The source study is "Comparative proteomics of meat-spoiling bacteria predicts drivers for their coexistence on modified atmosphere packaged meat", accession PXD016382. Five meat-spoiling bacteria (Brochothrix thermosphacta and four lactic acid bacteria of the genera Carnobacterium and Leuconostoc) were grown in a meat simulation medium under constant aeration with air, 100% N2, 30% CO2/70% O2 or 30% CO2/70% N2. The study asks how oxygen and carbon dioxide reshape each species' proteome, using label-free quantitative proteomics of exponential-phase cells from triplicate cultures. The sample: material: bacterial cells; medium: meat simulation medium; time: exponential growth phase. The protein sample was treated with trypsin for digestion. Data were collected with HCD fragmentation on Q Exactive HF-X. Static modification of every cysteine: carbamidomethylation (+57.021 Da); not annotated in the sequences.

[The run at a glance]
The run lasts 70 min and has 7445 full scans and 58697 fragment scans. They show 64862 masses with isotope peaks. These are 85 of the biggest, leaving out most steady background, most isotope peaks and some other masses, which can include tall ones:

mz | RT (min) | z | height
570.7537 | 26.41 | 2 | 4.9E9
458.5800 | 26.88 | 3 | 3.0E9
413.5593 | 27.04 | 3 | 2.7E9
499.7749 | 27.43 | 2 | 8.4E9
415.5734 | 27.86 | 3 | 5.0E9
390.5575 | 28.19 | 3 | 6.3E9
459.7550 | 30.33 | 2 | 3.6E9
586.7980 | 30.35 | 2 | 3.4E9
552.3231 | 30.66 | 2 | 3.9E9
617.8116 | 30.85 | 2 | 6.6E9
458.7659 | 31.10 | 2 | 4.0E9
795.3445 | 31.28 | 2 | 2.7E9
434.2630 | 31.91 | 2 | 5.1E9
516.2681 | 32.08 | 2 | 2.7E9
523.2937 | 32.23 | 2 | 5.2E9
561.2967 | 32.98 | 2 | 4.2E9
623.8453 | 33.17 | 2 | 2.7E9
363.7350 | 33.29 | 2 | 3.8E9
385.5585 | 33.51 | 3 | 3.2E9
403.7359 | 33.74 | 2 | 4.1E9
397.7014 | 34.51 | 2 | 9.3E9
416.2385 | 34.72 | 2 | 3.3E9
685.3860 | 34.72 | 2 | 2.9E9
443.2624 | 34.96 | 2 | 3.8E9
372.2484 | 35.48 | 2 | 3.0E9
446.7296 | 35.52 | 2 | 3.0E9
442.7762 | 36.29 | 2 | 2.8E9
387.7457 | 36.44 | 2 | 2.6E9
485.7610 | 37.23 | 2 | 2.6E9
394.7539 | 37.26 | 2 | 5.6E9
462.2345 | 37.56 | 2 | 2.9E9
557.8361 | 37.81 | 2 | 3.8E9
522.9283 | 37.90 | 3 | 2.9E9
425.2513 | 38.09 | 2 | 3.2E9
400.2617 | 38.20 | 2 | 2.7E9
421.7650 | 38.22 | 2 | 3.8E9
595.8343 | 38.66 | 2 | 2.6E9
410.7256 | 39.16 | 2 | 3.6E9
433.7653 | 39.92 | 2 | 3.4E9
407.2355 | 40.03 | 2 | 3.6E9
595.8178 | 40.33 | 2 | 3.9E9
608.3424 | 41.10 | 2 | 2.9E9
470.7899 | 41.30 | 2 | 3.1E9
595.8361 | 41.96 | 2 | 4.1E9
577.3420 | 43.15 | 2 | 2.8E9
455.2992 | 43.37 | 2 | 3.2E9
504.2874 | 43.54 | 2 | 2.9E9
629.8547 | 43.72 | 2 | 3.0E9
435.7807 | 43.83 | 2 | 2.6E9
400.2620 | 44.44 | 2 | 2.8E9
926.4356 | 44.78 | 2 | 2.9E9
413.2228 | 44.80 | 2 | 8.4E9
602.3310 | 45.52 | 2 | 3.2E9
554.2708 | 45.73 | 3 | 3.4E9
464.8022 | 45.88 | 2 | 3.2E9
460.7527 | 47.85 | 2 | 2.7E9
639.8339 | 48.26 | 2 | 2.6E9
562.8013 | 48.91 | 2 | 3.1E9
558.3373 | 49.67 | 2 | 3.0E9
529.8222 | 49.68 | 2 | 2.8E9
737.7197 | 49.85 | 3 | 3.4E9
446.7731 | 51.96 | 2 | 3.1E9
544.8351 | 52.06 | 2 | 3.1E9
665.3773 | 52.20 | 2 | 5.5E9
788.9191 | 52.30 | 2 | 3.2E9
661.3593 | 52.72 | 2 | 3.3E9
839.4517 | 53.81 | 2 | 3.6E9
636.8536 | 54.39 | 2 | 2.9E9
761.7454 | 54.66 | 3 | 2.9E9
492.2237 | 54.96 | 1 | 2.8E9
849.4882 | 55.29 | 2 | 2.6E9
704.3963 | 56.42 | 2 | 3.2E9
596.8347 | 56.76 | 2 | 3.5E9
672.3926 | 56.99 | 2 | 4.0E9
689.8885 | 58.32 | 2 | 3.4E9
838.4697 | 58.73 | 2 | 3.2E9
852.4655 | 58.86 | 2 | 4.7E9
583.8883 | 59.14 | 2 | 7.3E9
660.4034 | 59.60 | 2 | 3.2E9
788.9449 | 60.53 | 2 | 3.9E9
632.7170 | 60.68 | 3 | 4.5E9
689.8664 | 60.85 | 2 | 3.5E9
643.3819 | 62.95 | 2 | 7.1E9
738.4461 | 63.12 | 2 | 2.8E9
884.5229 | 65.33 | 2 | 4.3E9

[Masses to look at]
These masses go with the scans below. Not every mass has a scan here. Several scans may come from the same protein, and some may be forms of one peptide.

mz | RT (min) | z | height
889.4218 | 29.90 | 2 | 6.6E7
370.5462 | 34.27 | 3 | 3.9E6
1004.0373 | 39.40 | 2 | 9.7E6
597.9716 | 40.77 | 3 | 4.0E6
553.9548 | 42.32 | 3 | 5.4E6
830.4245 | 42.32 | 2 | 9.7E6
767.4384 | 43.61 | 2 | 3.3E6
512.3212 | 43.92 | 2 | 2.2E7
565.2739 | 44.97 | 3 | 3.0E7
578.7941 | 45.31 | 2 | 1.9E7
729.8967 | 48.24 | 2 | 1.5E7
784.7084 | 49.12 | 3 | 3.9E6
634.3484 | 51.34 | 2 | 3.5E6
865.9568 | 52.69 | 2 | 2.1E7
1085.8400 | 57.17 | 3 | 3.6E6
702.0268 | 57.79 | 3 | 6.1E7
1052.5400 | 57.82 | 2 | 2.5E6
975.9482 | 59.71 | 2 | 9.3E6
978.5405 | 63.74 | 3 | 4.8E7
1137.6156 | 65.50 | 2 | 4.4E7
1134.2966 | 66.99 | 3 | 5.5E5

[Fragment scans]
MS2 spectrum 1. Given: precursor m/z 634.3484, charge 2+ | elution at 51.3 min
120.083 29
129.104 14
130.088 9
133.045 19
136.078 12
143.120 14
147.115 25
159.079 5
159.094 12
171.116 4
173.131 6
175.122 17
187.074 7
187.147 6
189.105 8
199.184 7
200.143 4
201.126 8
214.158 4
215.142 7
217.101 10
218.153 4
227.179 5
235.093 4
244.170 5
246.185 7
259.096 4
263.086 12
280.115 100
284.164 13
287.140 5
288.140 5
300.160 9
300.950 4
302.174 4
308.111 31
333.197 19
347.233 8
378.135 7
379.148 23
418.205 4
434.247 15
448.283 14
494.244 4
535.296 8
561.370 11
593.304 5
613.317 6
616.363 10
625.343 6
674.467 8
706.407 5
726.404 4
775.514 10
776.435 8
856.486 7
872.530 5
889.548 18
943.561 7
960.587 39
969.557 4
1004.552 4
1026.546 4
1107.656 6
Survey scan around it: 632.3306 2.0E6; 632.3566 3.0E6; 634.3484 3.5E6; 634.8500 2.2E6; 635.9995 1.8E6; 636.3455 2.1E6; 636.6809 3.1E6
Candidate: CFANTLLTTVK - 99%
Protein: Metal-independent alpha-mannosidase (BTBSAS_20069, A0A2X0QHU9)
Peak labels:
147.12  y1
246.19  y2
347.23  y3
448.28  y4
561.37  y5
889.55  y8
960.59  y9
1107.66  y10
308.11  b2
379.15  b3
129.10  y1-H2O
130.09  y1-NH3
943.56  y9-NH3
133.05  a1
280.12  a2
625.34  parent-H2O^2
173.13  internal TV-CO
187.15  internal TL-CO
199.18  internal LL-CO
201.13  internal TV
215.14  internal TL
227.18  internal LL
284.16  internal TTV-H2O
287.14  internal ANT
302.17  internal TTV
120.08  imm. F

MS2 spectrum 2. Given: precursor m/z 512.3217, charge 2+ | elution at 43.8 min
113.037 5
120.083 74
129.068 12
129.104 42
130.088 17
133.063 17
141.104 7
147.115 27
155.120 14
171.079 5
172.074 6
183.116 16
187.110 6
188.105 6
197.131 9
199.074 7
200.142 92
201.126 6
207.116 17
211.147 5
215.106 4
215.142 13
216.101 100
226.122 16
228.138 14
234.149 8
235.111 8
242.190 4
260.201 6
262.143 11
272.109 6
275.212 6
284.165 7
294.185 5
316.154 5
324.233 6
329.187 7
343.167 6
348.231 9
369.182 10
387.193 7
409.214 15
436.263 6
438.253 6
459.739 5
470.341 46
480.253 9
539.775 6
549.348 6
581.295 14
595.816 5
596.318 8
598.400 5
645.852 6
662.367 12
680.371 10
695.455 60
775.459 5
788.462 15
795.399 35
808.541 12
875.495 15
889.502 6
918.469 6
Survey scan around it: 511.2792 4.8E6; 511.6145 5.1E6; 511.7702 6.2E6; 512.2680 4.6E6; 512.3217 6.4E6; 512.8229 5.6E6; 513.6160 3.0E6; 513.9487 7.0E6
Candidate: TNLPQPLLK - 99%
Protein: Quinone oxidoreductase (BTBSAS_160049, A0A1D2L2M9)
Peak labels:
147.12  y1
260.20  y2
470.34  y4
598.40  y5
695.46  y6
348.23  y6^2
808.54  y7
216.10  b2
329.19  b3
129.10  y1-H2O
130.09  y1-NH3
242.19  y2-H2O
199.07  b2-NH3
409.21  b4-NH3
188.11  a2
324.23  internal PLL
436.26  internal LPQP
549.35  internal PQPLL
Likely also present: NIDVTAFDK, 2+, precursor 511.77. Ions: b2 228.14, y2 262.14, b3 343.17, y4 480.25, y6 680.37, y7 795.40

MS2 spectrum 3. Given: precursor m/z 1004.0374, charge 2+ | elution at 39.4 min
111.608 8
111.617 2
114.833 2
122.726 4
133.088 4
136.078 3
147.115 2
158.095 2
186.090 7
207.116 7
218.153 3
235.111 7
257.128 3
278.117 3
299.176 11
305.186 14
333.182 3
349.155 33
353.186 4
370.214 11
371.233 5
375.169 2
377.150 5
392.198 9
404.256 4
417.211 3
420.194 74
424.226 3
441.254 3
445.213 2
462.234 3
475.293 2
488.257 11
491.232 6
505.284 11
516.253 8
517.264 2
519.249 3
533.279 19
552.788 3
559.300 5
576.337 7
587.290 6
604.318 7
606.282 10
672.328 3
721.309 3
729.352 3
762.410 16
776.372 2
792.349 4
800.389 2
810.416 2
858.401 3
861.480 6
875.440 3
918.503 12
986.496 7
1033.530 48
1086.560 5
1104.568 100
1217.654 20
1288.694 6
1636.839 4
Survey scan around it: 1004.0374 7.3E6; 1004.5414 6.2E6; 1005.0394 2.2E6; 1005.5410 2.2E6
Candidate: no peptide assigned

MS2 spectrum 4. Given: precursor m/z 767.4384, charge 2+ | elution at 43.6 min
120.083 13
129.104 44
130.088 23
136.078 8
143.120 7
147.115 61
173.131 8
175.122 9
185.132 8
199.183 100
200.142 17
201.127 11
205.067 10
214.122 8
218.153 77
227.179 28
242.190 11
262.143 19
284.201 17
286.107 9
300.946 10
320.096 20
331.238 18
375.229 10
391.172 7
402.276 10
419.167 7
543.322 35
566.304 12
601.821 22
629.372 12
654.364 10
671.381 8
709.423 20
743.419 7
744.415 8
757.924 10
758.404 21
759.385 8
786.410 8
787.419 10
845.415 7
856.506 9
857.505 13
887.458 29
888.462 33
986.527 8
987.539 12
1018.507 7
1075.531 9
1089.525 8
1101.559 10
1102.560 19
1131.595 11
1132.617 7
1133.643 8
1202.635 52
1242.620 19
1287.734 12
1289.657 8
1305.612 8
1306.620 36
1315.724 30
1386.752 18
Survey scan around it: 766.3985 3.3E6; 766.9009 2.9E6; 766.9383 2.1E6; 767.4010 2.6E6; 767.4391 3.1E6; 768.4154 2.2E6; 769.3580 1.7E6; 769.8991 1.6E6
Candidate: DSTAQVRPYLAIAK isolated at M+1 - 90%
Protein: Metal-independent alpha-mannosidase (BTBSAS_20069, A0A2X0QHU9)
Peak labels:
147.12  y1
218.15  y2
331.24  y3
402.28  y4
709.42  y13^2
1018.51  b9
1131.60  b10
566.30  b10^2
1202.64  b11
601.82  b11^2
1315.72  b12
1386.75  b13
129.10  y1-H2O
130.09  y1-NH3
200.14  y2-H2O
201.13  y2-NH3
286.11  b3-H2O
757.92  parent-H2O^2
629.37  internal PYLAIA
136.08  imm. Y

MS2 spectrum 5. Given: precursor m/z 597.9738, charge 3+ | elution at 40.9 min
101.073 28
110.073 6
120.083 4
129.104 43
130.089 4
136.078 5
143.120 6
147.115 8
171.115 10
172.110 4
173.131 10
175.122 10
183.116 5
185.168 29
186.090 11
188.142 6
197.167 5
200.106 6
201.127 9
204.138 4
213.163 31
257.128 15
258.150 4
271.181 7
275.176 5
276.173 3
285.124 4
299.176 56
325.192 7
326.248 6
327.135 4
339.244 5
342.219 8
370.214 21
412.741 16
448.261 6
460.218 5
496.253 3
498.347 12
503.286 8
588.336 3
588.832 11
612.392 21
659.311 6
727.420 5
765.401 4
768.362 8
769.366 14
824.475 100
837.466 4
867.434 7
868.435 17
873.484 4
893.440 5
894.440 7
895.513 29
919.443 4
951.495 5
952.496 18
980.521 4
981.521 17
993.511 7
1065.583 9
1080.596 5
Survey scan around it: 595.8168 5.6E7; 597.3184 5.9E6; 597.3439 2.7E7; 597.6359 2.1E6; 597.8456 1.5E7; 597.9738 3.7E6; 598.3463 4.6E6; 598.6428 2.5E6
Candidate: KTLLSSENPYYYEGK - 70% / anything else - 30%
Protein: Metal-independent alpha-mannosidase (BTBSAS_20069, A0A2X0QHU9), if the peptide is right
Peak labels:
147.12  y1
204.14  y2
496.25  y4
659.31  y5
919.44  y7
460.22  y7^2
873.48  b8
129.10  y1-H2O
130.09  y1-NH3
612.39  b6-H2O
136.08  imm. Y

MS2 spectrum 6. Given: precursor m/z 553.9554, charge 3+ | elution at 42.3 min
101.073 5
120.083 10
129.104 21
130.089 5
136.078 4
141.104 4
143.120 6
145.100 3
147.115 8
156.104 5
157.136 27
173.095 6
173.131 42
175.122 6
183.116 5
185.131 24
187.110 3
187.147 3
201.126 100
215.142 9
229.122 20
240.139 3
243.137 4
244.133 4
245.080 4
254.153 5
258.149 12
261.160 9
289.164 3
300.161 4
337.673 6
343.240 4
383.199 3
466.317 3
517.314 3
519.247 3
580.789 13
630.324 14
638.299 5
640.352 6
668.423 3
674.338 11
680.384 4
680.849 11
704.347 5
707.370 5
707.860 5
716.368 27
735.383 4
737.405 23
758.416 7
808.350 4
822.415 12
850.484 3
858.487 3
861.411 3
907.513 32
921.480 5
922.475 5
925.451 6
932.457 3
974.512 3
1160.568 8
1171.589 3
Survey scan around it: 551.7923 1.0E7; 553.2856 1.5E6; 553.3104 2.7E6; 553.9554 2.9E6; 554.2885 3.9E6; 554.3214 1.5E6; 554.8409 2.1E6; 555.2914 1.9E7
Candidate: DIATVGEIARDEENK - 99%
Protein: Acetaldehyde dehydrogenase (BTBSAS_20015, A0A1D2LUF8)
Peak labels:
147.12  y1
261.16  y2
519.25  y4
861.41  y7
974.51  y8
1160.57  y10
580.79  y10^2
630.32  y11^2
680.85  y12^2
716.37  y13^2
229.12  b2
300.16  b3
129.10  y1-H2O
130.09  y1-NH3
244.13  y2-NH3
707.37  y13-H2O^2
707.86  y13-NH3^2
383.20  b4-H2O
201.13  a2
Likely also present: TVGIGYTLQR, 2+, precursor 554.32. Ions: y1 175.12, b3 258.15, y4 517.31, y5 680.38, y6 737.41, y8 907.51

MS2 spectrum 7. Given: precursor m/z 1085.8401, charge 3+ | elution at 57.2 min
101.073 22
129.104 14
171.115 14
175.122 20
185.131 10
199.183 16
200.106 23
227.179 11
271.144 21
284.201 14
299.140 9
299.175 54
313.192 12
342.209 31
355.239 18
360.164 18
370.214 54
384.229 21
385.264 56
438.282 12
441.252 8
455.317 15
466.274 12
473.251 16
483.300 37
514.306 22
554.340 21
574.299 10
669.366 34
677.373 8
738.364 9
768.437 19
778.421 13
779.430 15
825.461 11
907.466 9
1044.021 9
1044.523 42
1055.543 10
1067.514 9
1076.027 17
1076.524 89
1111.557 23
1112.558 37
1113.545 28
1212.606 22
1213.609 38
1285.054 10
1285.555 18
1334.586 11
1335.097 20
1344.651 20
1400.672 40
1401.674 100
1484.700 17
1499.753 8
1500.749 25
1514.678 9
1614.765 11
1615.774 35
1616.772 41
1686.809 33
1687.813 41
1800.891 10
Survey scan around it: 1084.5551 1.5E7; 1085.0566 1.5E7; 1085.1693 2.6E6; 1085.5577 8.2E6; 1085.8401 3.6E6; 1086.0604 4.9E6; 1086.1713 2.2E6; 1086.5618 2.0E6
Candidate: ILDMLVDNDGGTNLMHEGFDVNDANNYTR isolated at M+2 - 85% / anything else - 15%
Protein: Metal-independent alpha-mannosidase (BTBSAS_20069, A0A2X0QHU9)
Peak labels:
175.12  y1
738.36  y6
1514.68  y13
1285.05  y23^2
1334.59  y24^2
227.18  b2
342.21  b3
473.25  b4
199.18  a2
1285.56  y23^2+i
1335.10  y24^2+i

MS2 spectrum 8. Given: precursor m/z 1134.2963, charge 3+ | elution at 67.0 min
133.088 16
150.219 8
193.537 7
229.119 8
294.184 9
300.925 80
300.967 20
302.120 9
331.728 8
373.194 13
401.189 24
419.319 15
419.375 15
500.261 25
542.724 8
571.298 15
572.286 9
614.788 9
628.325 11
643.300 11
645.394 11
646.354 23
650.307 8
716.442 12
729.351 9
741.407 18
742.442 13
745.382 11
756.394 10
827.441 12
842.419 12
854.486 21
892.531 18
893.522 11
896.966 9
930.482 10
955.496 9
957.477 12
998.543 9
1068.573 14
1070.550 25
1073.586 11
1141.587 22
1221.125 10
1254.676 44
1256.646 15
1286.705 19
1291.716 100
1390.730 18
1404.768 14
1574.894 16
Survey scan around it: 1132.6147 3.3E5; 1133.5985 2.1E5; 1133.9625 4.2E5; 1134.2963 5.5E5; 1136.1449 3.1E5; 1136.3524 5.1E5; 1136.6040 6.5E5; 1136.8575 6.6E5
Candidate: DEENKIIDIAIPM[Oxidation]GVVAGLIPSTNPTSTVIFK isolated at M+2 - 90%
Protein: Acetaldehyde dehydrogenase (BTBSAS_20015, A0A1D2LUF8)
Peak labels:
294.18  y2
892.53  y8
1291.72  y12
646.35  y12^2
1404.77  y13
1574.89  y15
729.35  b6
957.48  b8
1070.55  b9
1141.59  b10
571.30  b10^2
1254.68  b11
302.12  internal PM[Oxidation]G
401.19  internal PM[Oxidation]GV
500.26  internal PM[Oxidation]GVV

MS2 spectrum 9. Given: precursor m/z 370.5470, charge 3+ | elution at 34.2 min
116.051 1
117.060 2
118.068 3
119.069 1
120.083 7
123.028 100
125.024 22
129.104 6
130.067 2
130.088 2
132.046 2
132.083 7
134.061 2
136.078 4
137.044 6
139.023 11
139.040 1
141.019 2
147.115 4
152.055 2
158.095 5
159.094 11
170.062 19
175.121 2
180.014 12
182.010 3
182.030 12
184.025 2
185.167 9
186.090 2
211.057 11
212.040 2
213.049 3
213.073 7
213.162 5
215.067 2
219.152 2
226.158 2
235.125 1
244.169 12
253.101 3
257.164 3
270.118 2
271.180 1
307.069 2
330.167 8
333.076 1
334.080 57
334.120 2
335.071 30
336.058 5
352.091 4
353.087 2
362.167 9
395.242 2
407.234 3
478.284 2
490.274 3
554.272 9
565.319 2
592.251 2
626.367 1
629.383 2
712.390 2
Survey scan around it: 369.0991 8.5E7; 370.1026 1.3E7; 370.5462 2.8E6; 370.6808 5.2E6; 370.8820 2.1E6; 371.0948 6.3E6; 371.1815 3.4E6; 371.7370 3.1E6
Candidate: NAIVFSPHPK - 90%
Protein: Acetaldehyde dehydrogenase (BTBSAS_20015, A0A1D2LUF8)
Peak labels:
147.12  y1
244.17  y2
478.28  y4
565.32  y5
712.39  y6
186.09  b2
129.10  y1-H2O
130.09  y1-NH3
226.16  y2-H2O
158.10  a2
271.18  a3
120.08  imm. F

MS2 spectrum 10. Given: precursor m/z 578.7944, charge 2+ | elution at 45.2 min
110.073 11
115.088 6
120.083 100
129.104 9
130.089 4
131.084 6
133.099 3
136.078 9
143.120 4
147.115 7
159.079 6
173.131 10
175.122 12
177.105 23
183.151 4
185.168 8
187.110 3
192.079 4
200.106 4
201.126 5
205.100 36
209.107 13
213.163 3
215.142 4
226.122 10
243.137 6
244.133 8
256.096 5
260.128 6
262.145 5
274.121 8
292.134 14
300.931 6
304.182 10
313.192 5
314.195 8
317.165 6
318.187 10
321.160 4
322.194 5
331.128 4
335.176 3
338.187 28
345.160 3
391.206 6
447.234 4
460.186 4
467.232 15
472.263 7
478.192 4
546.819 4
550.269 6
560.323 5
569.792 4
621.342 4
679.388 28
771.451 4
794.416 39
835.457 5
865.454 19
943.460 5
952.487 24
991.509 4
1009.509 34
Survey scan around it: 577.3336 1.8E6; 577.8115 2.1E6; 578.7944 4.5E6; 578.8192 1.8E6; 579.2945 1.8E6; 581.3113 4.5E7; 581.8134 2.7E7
Candidate: FGSADVLEYR - 99%
Protein: Quinone oxidoreductase (BTBSAS_160049, A0A1D2L2M9)
Peak labels:
175.12  y1
338.19  y2
467.23  y3
679.39  y5
794.42  y6
865.45  y7
952.49  y8
1009.51  y9
205.10  b2
292.13  b3
321.16  y2-NH3
274.12  b3-H2O
345.16  b4-H2O
460.19  b5-H2O
177.11  a2
569.79  parent-H2O^2
131.08  internal SA-CO
159.08  internal SA
185.17  internal VL-CO
213.16  internal VL
215.14  internal LE-CO
243.14  internal LE
331.13  internal GSAD
120.08  imm. F
136.08  imm. Y

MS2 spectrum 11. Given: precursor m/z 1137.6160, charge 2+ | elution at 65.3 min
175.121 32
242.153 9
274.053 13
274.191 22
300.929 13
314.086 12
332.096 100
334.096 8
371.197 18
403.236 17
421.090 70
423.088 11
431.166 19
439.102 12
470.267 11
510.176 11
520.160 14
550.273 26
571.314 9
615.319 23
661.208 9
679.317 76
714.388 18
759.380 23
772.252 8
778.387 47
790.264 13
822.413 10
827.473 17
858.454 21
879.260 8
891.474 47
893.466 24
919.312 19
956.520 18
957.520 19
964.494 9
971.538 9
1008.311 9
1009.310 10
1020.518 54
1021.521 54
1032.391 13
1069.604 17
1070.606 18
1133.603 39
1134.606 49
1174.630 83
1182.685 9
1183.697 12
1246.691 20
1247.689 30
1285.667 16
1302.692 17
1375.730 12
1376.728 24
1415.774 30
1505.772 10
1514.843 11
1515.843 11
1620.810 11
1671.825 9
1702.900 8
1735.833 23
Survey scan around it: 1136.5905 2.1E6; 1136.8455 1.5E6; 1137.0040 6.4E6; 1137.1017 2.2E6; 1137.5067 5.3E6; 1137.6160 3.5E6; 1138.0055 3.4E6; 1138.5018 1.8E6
Candidate: unknown

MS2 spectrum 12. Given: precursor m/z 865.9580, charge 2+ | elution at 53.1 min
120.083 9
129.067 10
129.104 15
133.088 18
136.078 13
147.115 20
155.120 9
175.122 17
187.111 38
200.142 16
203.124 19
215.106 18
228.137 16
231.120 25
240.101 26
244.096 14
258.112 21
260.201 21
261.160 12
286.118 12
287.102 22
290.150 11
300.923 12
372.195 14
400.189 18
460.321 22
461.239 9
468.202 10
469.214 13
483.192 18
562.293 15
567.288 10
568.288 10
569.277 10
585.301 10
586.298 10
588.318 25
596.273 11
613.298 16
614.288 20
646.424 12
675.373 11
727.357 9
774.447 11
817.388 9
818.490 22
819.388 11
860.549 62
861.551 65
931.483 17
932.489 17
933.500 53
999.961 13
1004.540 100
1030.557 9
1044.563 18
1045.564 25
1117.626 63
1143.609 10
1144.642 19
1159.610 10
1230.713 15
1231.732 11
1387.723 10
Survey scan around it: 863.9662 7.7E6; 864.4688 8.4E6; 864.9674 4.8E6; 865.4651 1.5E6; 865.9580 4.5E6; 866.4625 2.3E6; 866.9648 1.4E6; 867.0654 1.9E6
Candidate: VMIDLEQQVITAENK - 90%
Protein: 3-isopropylmalate dehydratase small subunit (leuD, A0A2X0QJR7)
Peak labels:
147.12  y1
261.16  y2
461.24  y4
562.29  y5
675.37  y6
774.45  y7
1030.56  y9
1159.61  y10
1387.72  y12
231.12  b2
129.10  y1-H2O
372.20  y3-H2O
203.12  a2
Likely also present: DVNGNLLADGDSVTVIK, 2+, precursor 865.46. Ions: b2 215.11, y2 260.20, y4 460.32, b6 613.30, y6 646.42, y9 933.50, y10 1004.54, y11 1117.63, y12 1230.71

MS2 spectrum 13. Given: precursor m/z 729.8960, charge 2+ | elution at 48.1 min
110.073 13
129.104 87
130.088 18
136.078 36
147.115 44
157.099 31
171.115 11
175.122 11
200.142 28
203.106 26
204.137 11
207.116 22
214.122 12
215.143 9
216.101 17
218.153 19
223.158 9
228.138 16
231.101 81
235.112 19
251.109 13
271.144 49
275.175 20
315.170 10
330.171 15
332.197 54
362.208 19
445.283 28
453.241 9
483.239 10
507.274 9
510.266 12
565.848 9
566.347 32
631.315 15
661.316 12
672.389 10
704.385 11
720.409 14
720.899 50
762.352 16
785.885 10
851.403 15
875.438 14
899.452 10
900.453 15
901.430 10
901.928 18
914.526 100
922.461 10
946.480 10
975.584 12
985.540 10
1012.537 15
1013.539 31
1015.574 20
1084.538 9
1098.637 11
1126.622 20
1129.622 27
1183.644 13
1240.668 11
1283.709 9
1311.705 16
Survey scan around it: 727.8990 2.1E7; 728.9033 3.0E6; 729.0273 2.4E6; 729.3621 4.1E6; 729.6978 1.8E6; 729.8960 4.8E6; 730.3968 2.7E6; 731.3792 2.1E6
Candidate: no peptide assigned

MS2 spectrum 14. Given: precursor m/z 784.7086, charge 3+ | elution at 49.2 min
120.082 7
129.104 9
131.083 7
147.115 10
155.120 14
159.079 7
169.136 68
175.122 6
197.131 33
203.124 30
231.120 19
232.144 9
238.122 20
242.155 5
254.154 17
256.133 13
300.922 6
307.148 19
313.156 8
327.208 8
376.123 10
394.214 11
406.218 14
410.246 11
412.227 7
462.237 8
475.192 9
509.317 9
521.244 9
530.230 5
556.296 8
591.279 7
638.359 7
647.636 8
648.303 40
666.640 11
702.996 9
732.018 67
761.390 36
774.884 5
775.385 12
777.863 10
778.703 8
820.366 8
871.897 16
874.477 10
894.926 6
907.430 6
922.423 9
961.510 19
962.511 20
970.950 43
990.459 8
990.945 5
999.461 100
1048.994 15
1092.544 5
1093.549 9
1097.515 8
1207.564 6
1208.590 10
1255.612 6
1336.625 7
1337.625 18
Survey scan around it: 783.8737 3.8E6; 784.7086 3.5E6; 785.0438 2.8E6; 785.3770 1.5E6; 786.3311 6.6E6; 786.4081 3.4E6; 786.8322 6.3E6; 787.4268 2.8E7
Candidate: GTPVGPTGMTWSGFRPSDDVCK - 99%
Protein: Metal-independent alpha-mannosidase (BTBSAS_20069, A0A2X0QHU9)
Peak labels:
147.12  y1
307.15  y2
406.22  y3
521.24  y4
820.37  y7
777.86  y13^2
871.90  y15^2
922.42  y16^2
970.95  y17^2
999.46  y18^2
1048.99  y19^2
1097.52  y20^2
732.02  y20^3
159.08  b2
256.13  b3
412.23  b5
129.10  y1-H2O
990.46  y18-H2O^2
990.95  y18-NH3^2
238.12  b3-H2O
394.21  b5-H2O
907.43  b18-H2O^2
131.08  a2
778.70  parent-H2O^3
254.15  internal PVG
313.16  internal GPTG
120.08  imm. F
Likely also present: VMEDMSIIGETEGR, 2+, precursor 783.87. Ions: y1 175.12, b2 231.12, y2 232.14, y4 462.24, b4 475.19, y5 591.28, y6 648.30, y7 761.39, y8 874.48, y9 961.51, y10 1092.54, y12 1336.63

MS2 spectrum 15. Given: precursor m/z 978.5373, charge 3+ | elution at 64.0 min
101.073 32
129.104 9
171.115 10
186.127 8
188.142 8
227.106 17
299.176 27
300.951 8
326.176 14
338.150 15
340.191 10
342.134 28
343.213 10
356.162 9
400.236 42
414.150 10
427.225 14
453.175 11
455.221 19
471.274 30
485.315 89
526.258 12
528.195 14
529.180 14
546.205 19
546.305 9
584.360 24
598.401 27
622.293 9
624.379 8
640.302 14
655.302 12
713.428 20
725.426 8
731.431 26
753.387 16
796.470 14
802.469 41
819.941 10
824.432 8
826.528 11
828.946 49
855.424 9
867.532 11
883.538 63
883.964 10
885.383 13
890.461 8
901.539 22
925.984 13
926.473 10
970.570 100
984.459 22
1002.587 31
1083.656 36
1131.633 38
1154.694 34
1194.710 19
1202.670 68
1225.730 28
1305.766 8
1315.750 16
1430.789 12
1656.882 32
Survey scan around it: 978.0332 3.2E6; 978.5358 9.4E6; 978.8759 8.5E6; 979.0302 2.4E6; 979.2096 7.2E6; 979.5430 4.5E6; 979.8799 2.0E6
Candidate: EGGGMNPELVGKPVETLAAISGLDIPAGIK - 90%
Protein: Acetaldehyde dehydrogenase (BTBSAS_20015, A0A1D2LUF8)
Peak labels:
485.32  y5
598.40  y6
713.43  y7
883.54  y9
970.57  y10
1083.66  y11
1154.69  y12
1225.73  y13
1194.71  y24^2
546.21  b6
885.38  b9
984.46  b10
890.46  b18^2
925.98  b19^2
129.10  y1-H2O
414.15  b5-H2O
528.20  b6-H2O
529.18  b6-NH3
326.18  internal PVE
340.19  internal PEL
427.23  internal PVET
624.38  internal PELVGK

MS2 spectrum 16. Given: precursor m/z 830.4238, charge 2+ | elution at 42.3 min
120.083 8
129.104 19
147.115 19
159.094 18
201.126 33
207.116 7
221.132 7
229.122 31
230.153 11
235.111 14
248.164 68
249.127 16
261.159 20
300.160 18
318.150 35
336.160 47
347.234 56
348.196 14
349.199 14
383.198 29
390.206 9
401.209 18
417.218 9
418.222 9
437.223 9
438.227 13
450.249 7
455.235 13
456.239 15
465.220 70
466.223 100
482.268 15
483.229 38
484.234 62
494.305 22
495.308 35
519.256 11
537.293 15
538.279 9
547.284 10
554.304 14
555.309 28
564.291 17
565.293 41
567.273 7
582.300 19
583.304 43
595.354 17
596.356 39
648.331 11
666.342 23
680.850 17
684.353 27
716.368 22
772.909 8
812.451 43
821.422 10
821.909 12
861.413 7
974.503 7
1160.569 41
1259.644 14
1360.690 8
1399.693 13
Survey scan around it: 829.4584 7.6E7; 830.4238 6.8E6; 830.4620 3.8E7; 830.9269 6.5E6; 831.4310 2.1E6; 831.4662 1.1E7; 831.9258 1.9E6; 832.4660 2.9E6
Same neutral mass as scan 6, in a different charge state and at about the same time. The peaks in common include that scan's b3, y1, y2, y7, y8, y10, y12^2 and y13^2.
Candidate: DIATVGEIARDEENK - 99%
Protein: Acetaldehyde dehydrogenase (BTBSAS_20015, A0A1D2LUF8)
Peak labels:
147.12  y1
261.16  y2
390.21  y3
861.41  y7
974.50  y8
1160.57  y10
1259.64  y11
1360.69  y12
680.85  y12^2
716.37  y13^2
772.91  y14^2
229.12  b2
300.16  b3
401.21  b4
1399.69  b13
129.10  y1-H2O
383.20  b4-H2O
482.27  b5-H2O
201.13  a2
821.42  parent-H2O^2
821.91  parent-NH3^2

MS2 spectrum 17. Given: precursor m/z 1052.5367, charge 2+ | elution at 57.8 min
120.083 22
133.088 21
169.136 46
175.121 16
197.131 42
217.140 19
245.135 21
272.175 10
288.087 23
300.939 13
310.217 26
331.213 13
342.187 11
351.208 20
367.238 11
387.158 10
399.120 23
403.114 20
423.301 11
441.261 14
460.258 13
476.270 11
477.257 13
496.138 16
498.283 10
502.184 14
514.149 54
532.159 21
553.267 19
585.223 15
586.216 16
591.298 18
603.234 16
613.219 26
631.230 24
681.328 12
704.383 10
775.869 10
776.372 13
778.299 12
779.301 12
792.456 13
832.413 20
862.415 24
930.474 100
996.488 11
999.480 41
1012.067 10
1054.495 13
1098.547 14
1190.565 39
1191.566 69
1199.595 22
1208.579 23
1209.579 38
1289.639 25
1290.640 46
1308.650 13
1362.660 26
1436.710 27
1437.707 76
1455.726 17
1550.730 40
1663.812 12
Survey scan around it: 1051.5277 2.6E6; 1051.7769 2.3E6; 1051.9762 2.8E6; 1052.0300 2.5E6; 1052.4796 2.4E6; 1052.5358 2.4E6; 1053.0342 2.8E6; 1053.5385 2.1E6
Candidate: LMPVLGMYTVHSWEEGVR - 99%
Protein: Acetaldehyde dehydrogenase (BTBSAS_20015, A0A1D2LUF8)
Peak labels:
175.12  y1
331.21  y3
460.26  y4
862.42  y7
999.48  y8
1098.55  y9
1199.60  y10
1362.66  y11
1550.73  y13
775.87  y13^2
1663.81  y14
832.41  y14^2
930.47  y16^2
245.14  b2
342.19  b3
441.26  b4
591.30  y10-H2O^2
217.14  a2
310.22  internal PVL
367.24  internal PVLG
498.28  internal PVLGM
776.37  y13^2+i

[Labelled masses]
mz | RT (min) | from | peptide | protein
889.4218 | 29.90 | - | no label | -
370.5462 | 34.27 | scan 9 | NAIVFSPHPK | Acetaldehyde dehydrogenase (A0A1D2LUF8)
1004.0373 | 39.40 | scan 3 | no label | -
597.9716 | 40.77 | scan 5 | KTLLSSENPYYYEGK (uncertain) | Metal-independent alpha-mannosidase (A0A2X0QHU9), if the peptide is right
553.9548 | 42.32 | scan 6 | DIATVGEIARDEENK | Acetaldehyde dehydrogenase (A0A1D2LUF8)
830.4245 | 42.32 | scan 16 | DIATVGEIARDEENK | Acetaldehyde dehydrogenase (A0A1D2LUF8)
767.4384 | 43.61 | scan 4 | DSTAQVRPYLAIAK isolated at M+1 | Metal-independent alpha-mannosidase (A0A2X0QHU9)
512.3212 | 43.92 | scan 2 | TNLPQPLLK | Quinone oxidoreductase (A0A1D2L2M9)
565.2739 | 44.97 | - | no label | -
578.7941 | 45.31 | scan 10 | FGSADVLEYR | Quinone oxidoreductase (A0A1D2L2M9)
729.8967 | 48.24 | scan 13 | no label | -
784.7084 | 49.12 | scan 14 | GTPVGPTGMTWSGFRPSDDVCK | Metal-independent alpha-mannosidase (A0A2X0QHU9)
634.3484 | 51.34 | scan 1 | CFANTLLTTVK | Metal-independent alpha-mannosidase (A0A2X0QHU9)
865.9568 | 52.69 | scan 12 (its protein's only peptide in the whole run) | VMIDLEQQVITAENK | leuD (rests on one peptide)
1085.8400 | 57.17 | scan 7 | ILDMLVDNDGGTNLMHEGFDVNDANNYTR isolated at M+2 | Metal-independent alpha-mannosidase (A0A2X0QHU9)
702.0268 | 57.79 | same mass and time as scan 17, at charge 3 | LMPVLGMYTVHSWEEGVR | Acetaldehyde dehydrogenase (A0A1D2LUF8)
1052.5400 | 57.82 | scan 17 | LMPVLGMYTVHSWEEGVR | Acetaldehyde dehydrogenase (A0A1D2LUF8)
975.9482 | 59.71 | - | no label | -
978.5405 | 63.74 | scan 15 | EGGGMNPELVGKPVETLAAISGLDIPAGIK | Acetaldehyde dehydrogenase (A0A1D2LUF8)
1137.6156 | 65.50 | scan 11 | no label | -
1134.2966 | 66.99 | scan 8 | DEENKIIDIAIPM[Oxidation]GVVAGLIPSTNPTSTVIFK isolated at M+2 | Acetaldehyde dehydrogenase (A0A1D2LUF8)

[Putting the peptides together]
- Scans 1, 4, 7 and 14: 4 peptides of Metal-independent alpha-mannosidase (BTBSAS_20069, A0A2X0QHU9). These scans cover residues 35-45, 66-79, 203-224 and 377-405 of its 429 residues. Scan 5 may belong here too.
- Scans 2 and 10: 2 peptides of Quinone oxidoreductase (BTBSAS_160049, A0A1D2L2M9). These scans cover residues 9-27 of its 322 residues.
- Scans 6, 8, 9, 15, 16 and 17: 5 peptides of Acetaldehyde dehydrogenase (BTBSAS_20015, A0A1D2LUF8). These scans cover residues 84-125, 134-143, 291-320 and 340-357 of its 446 residues.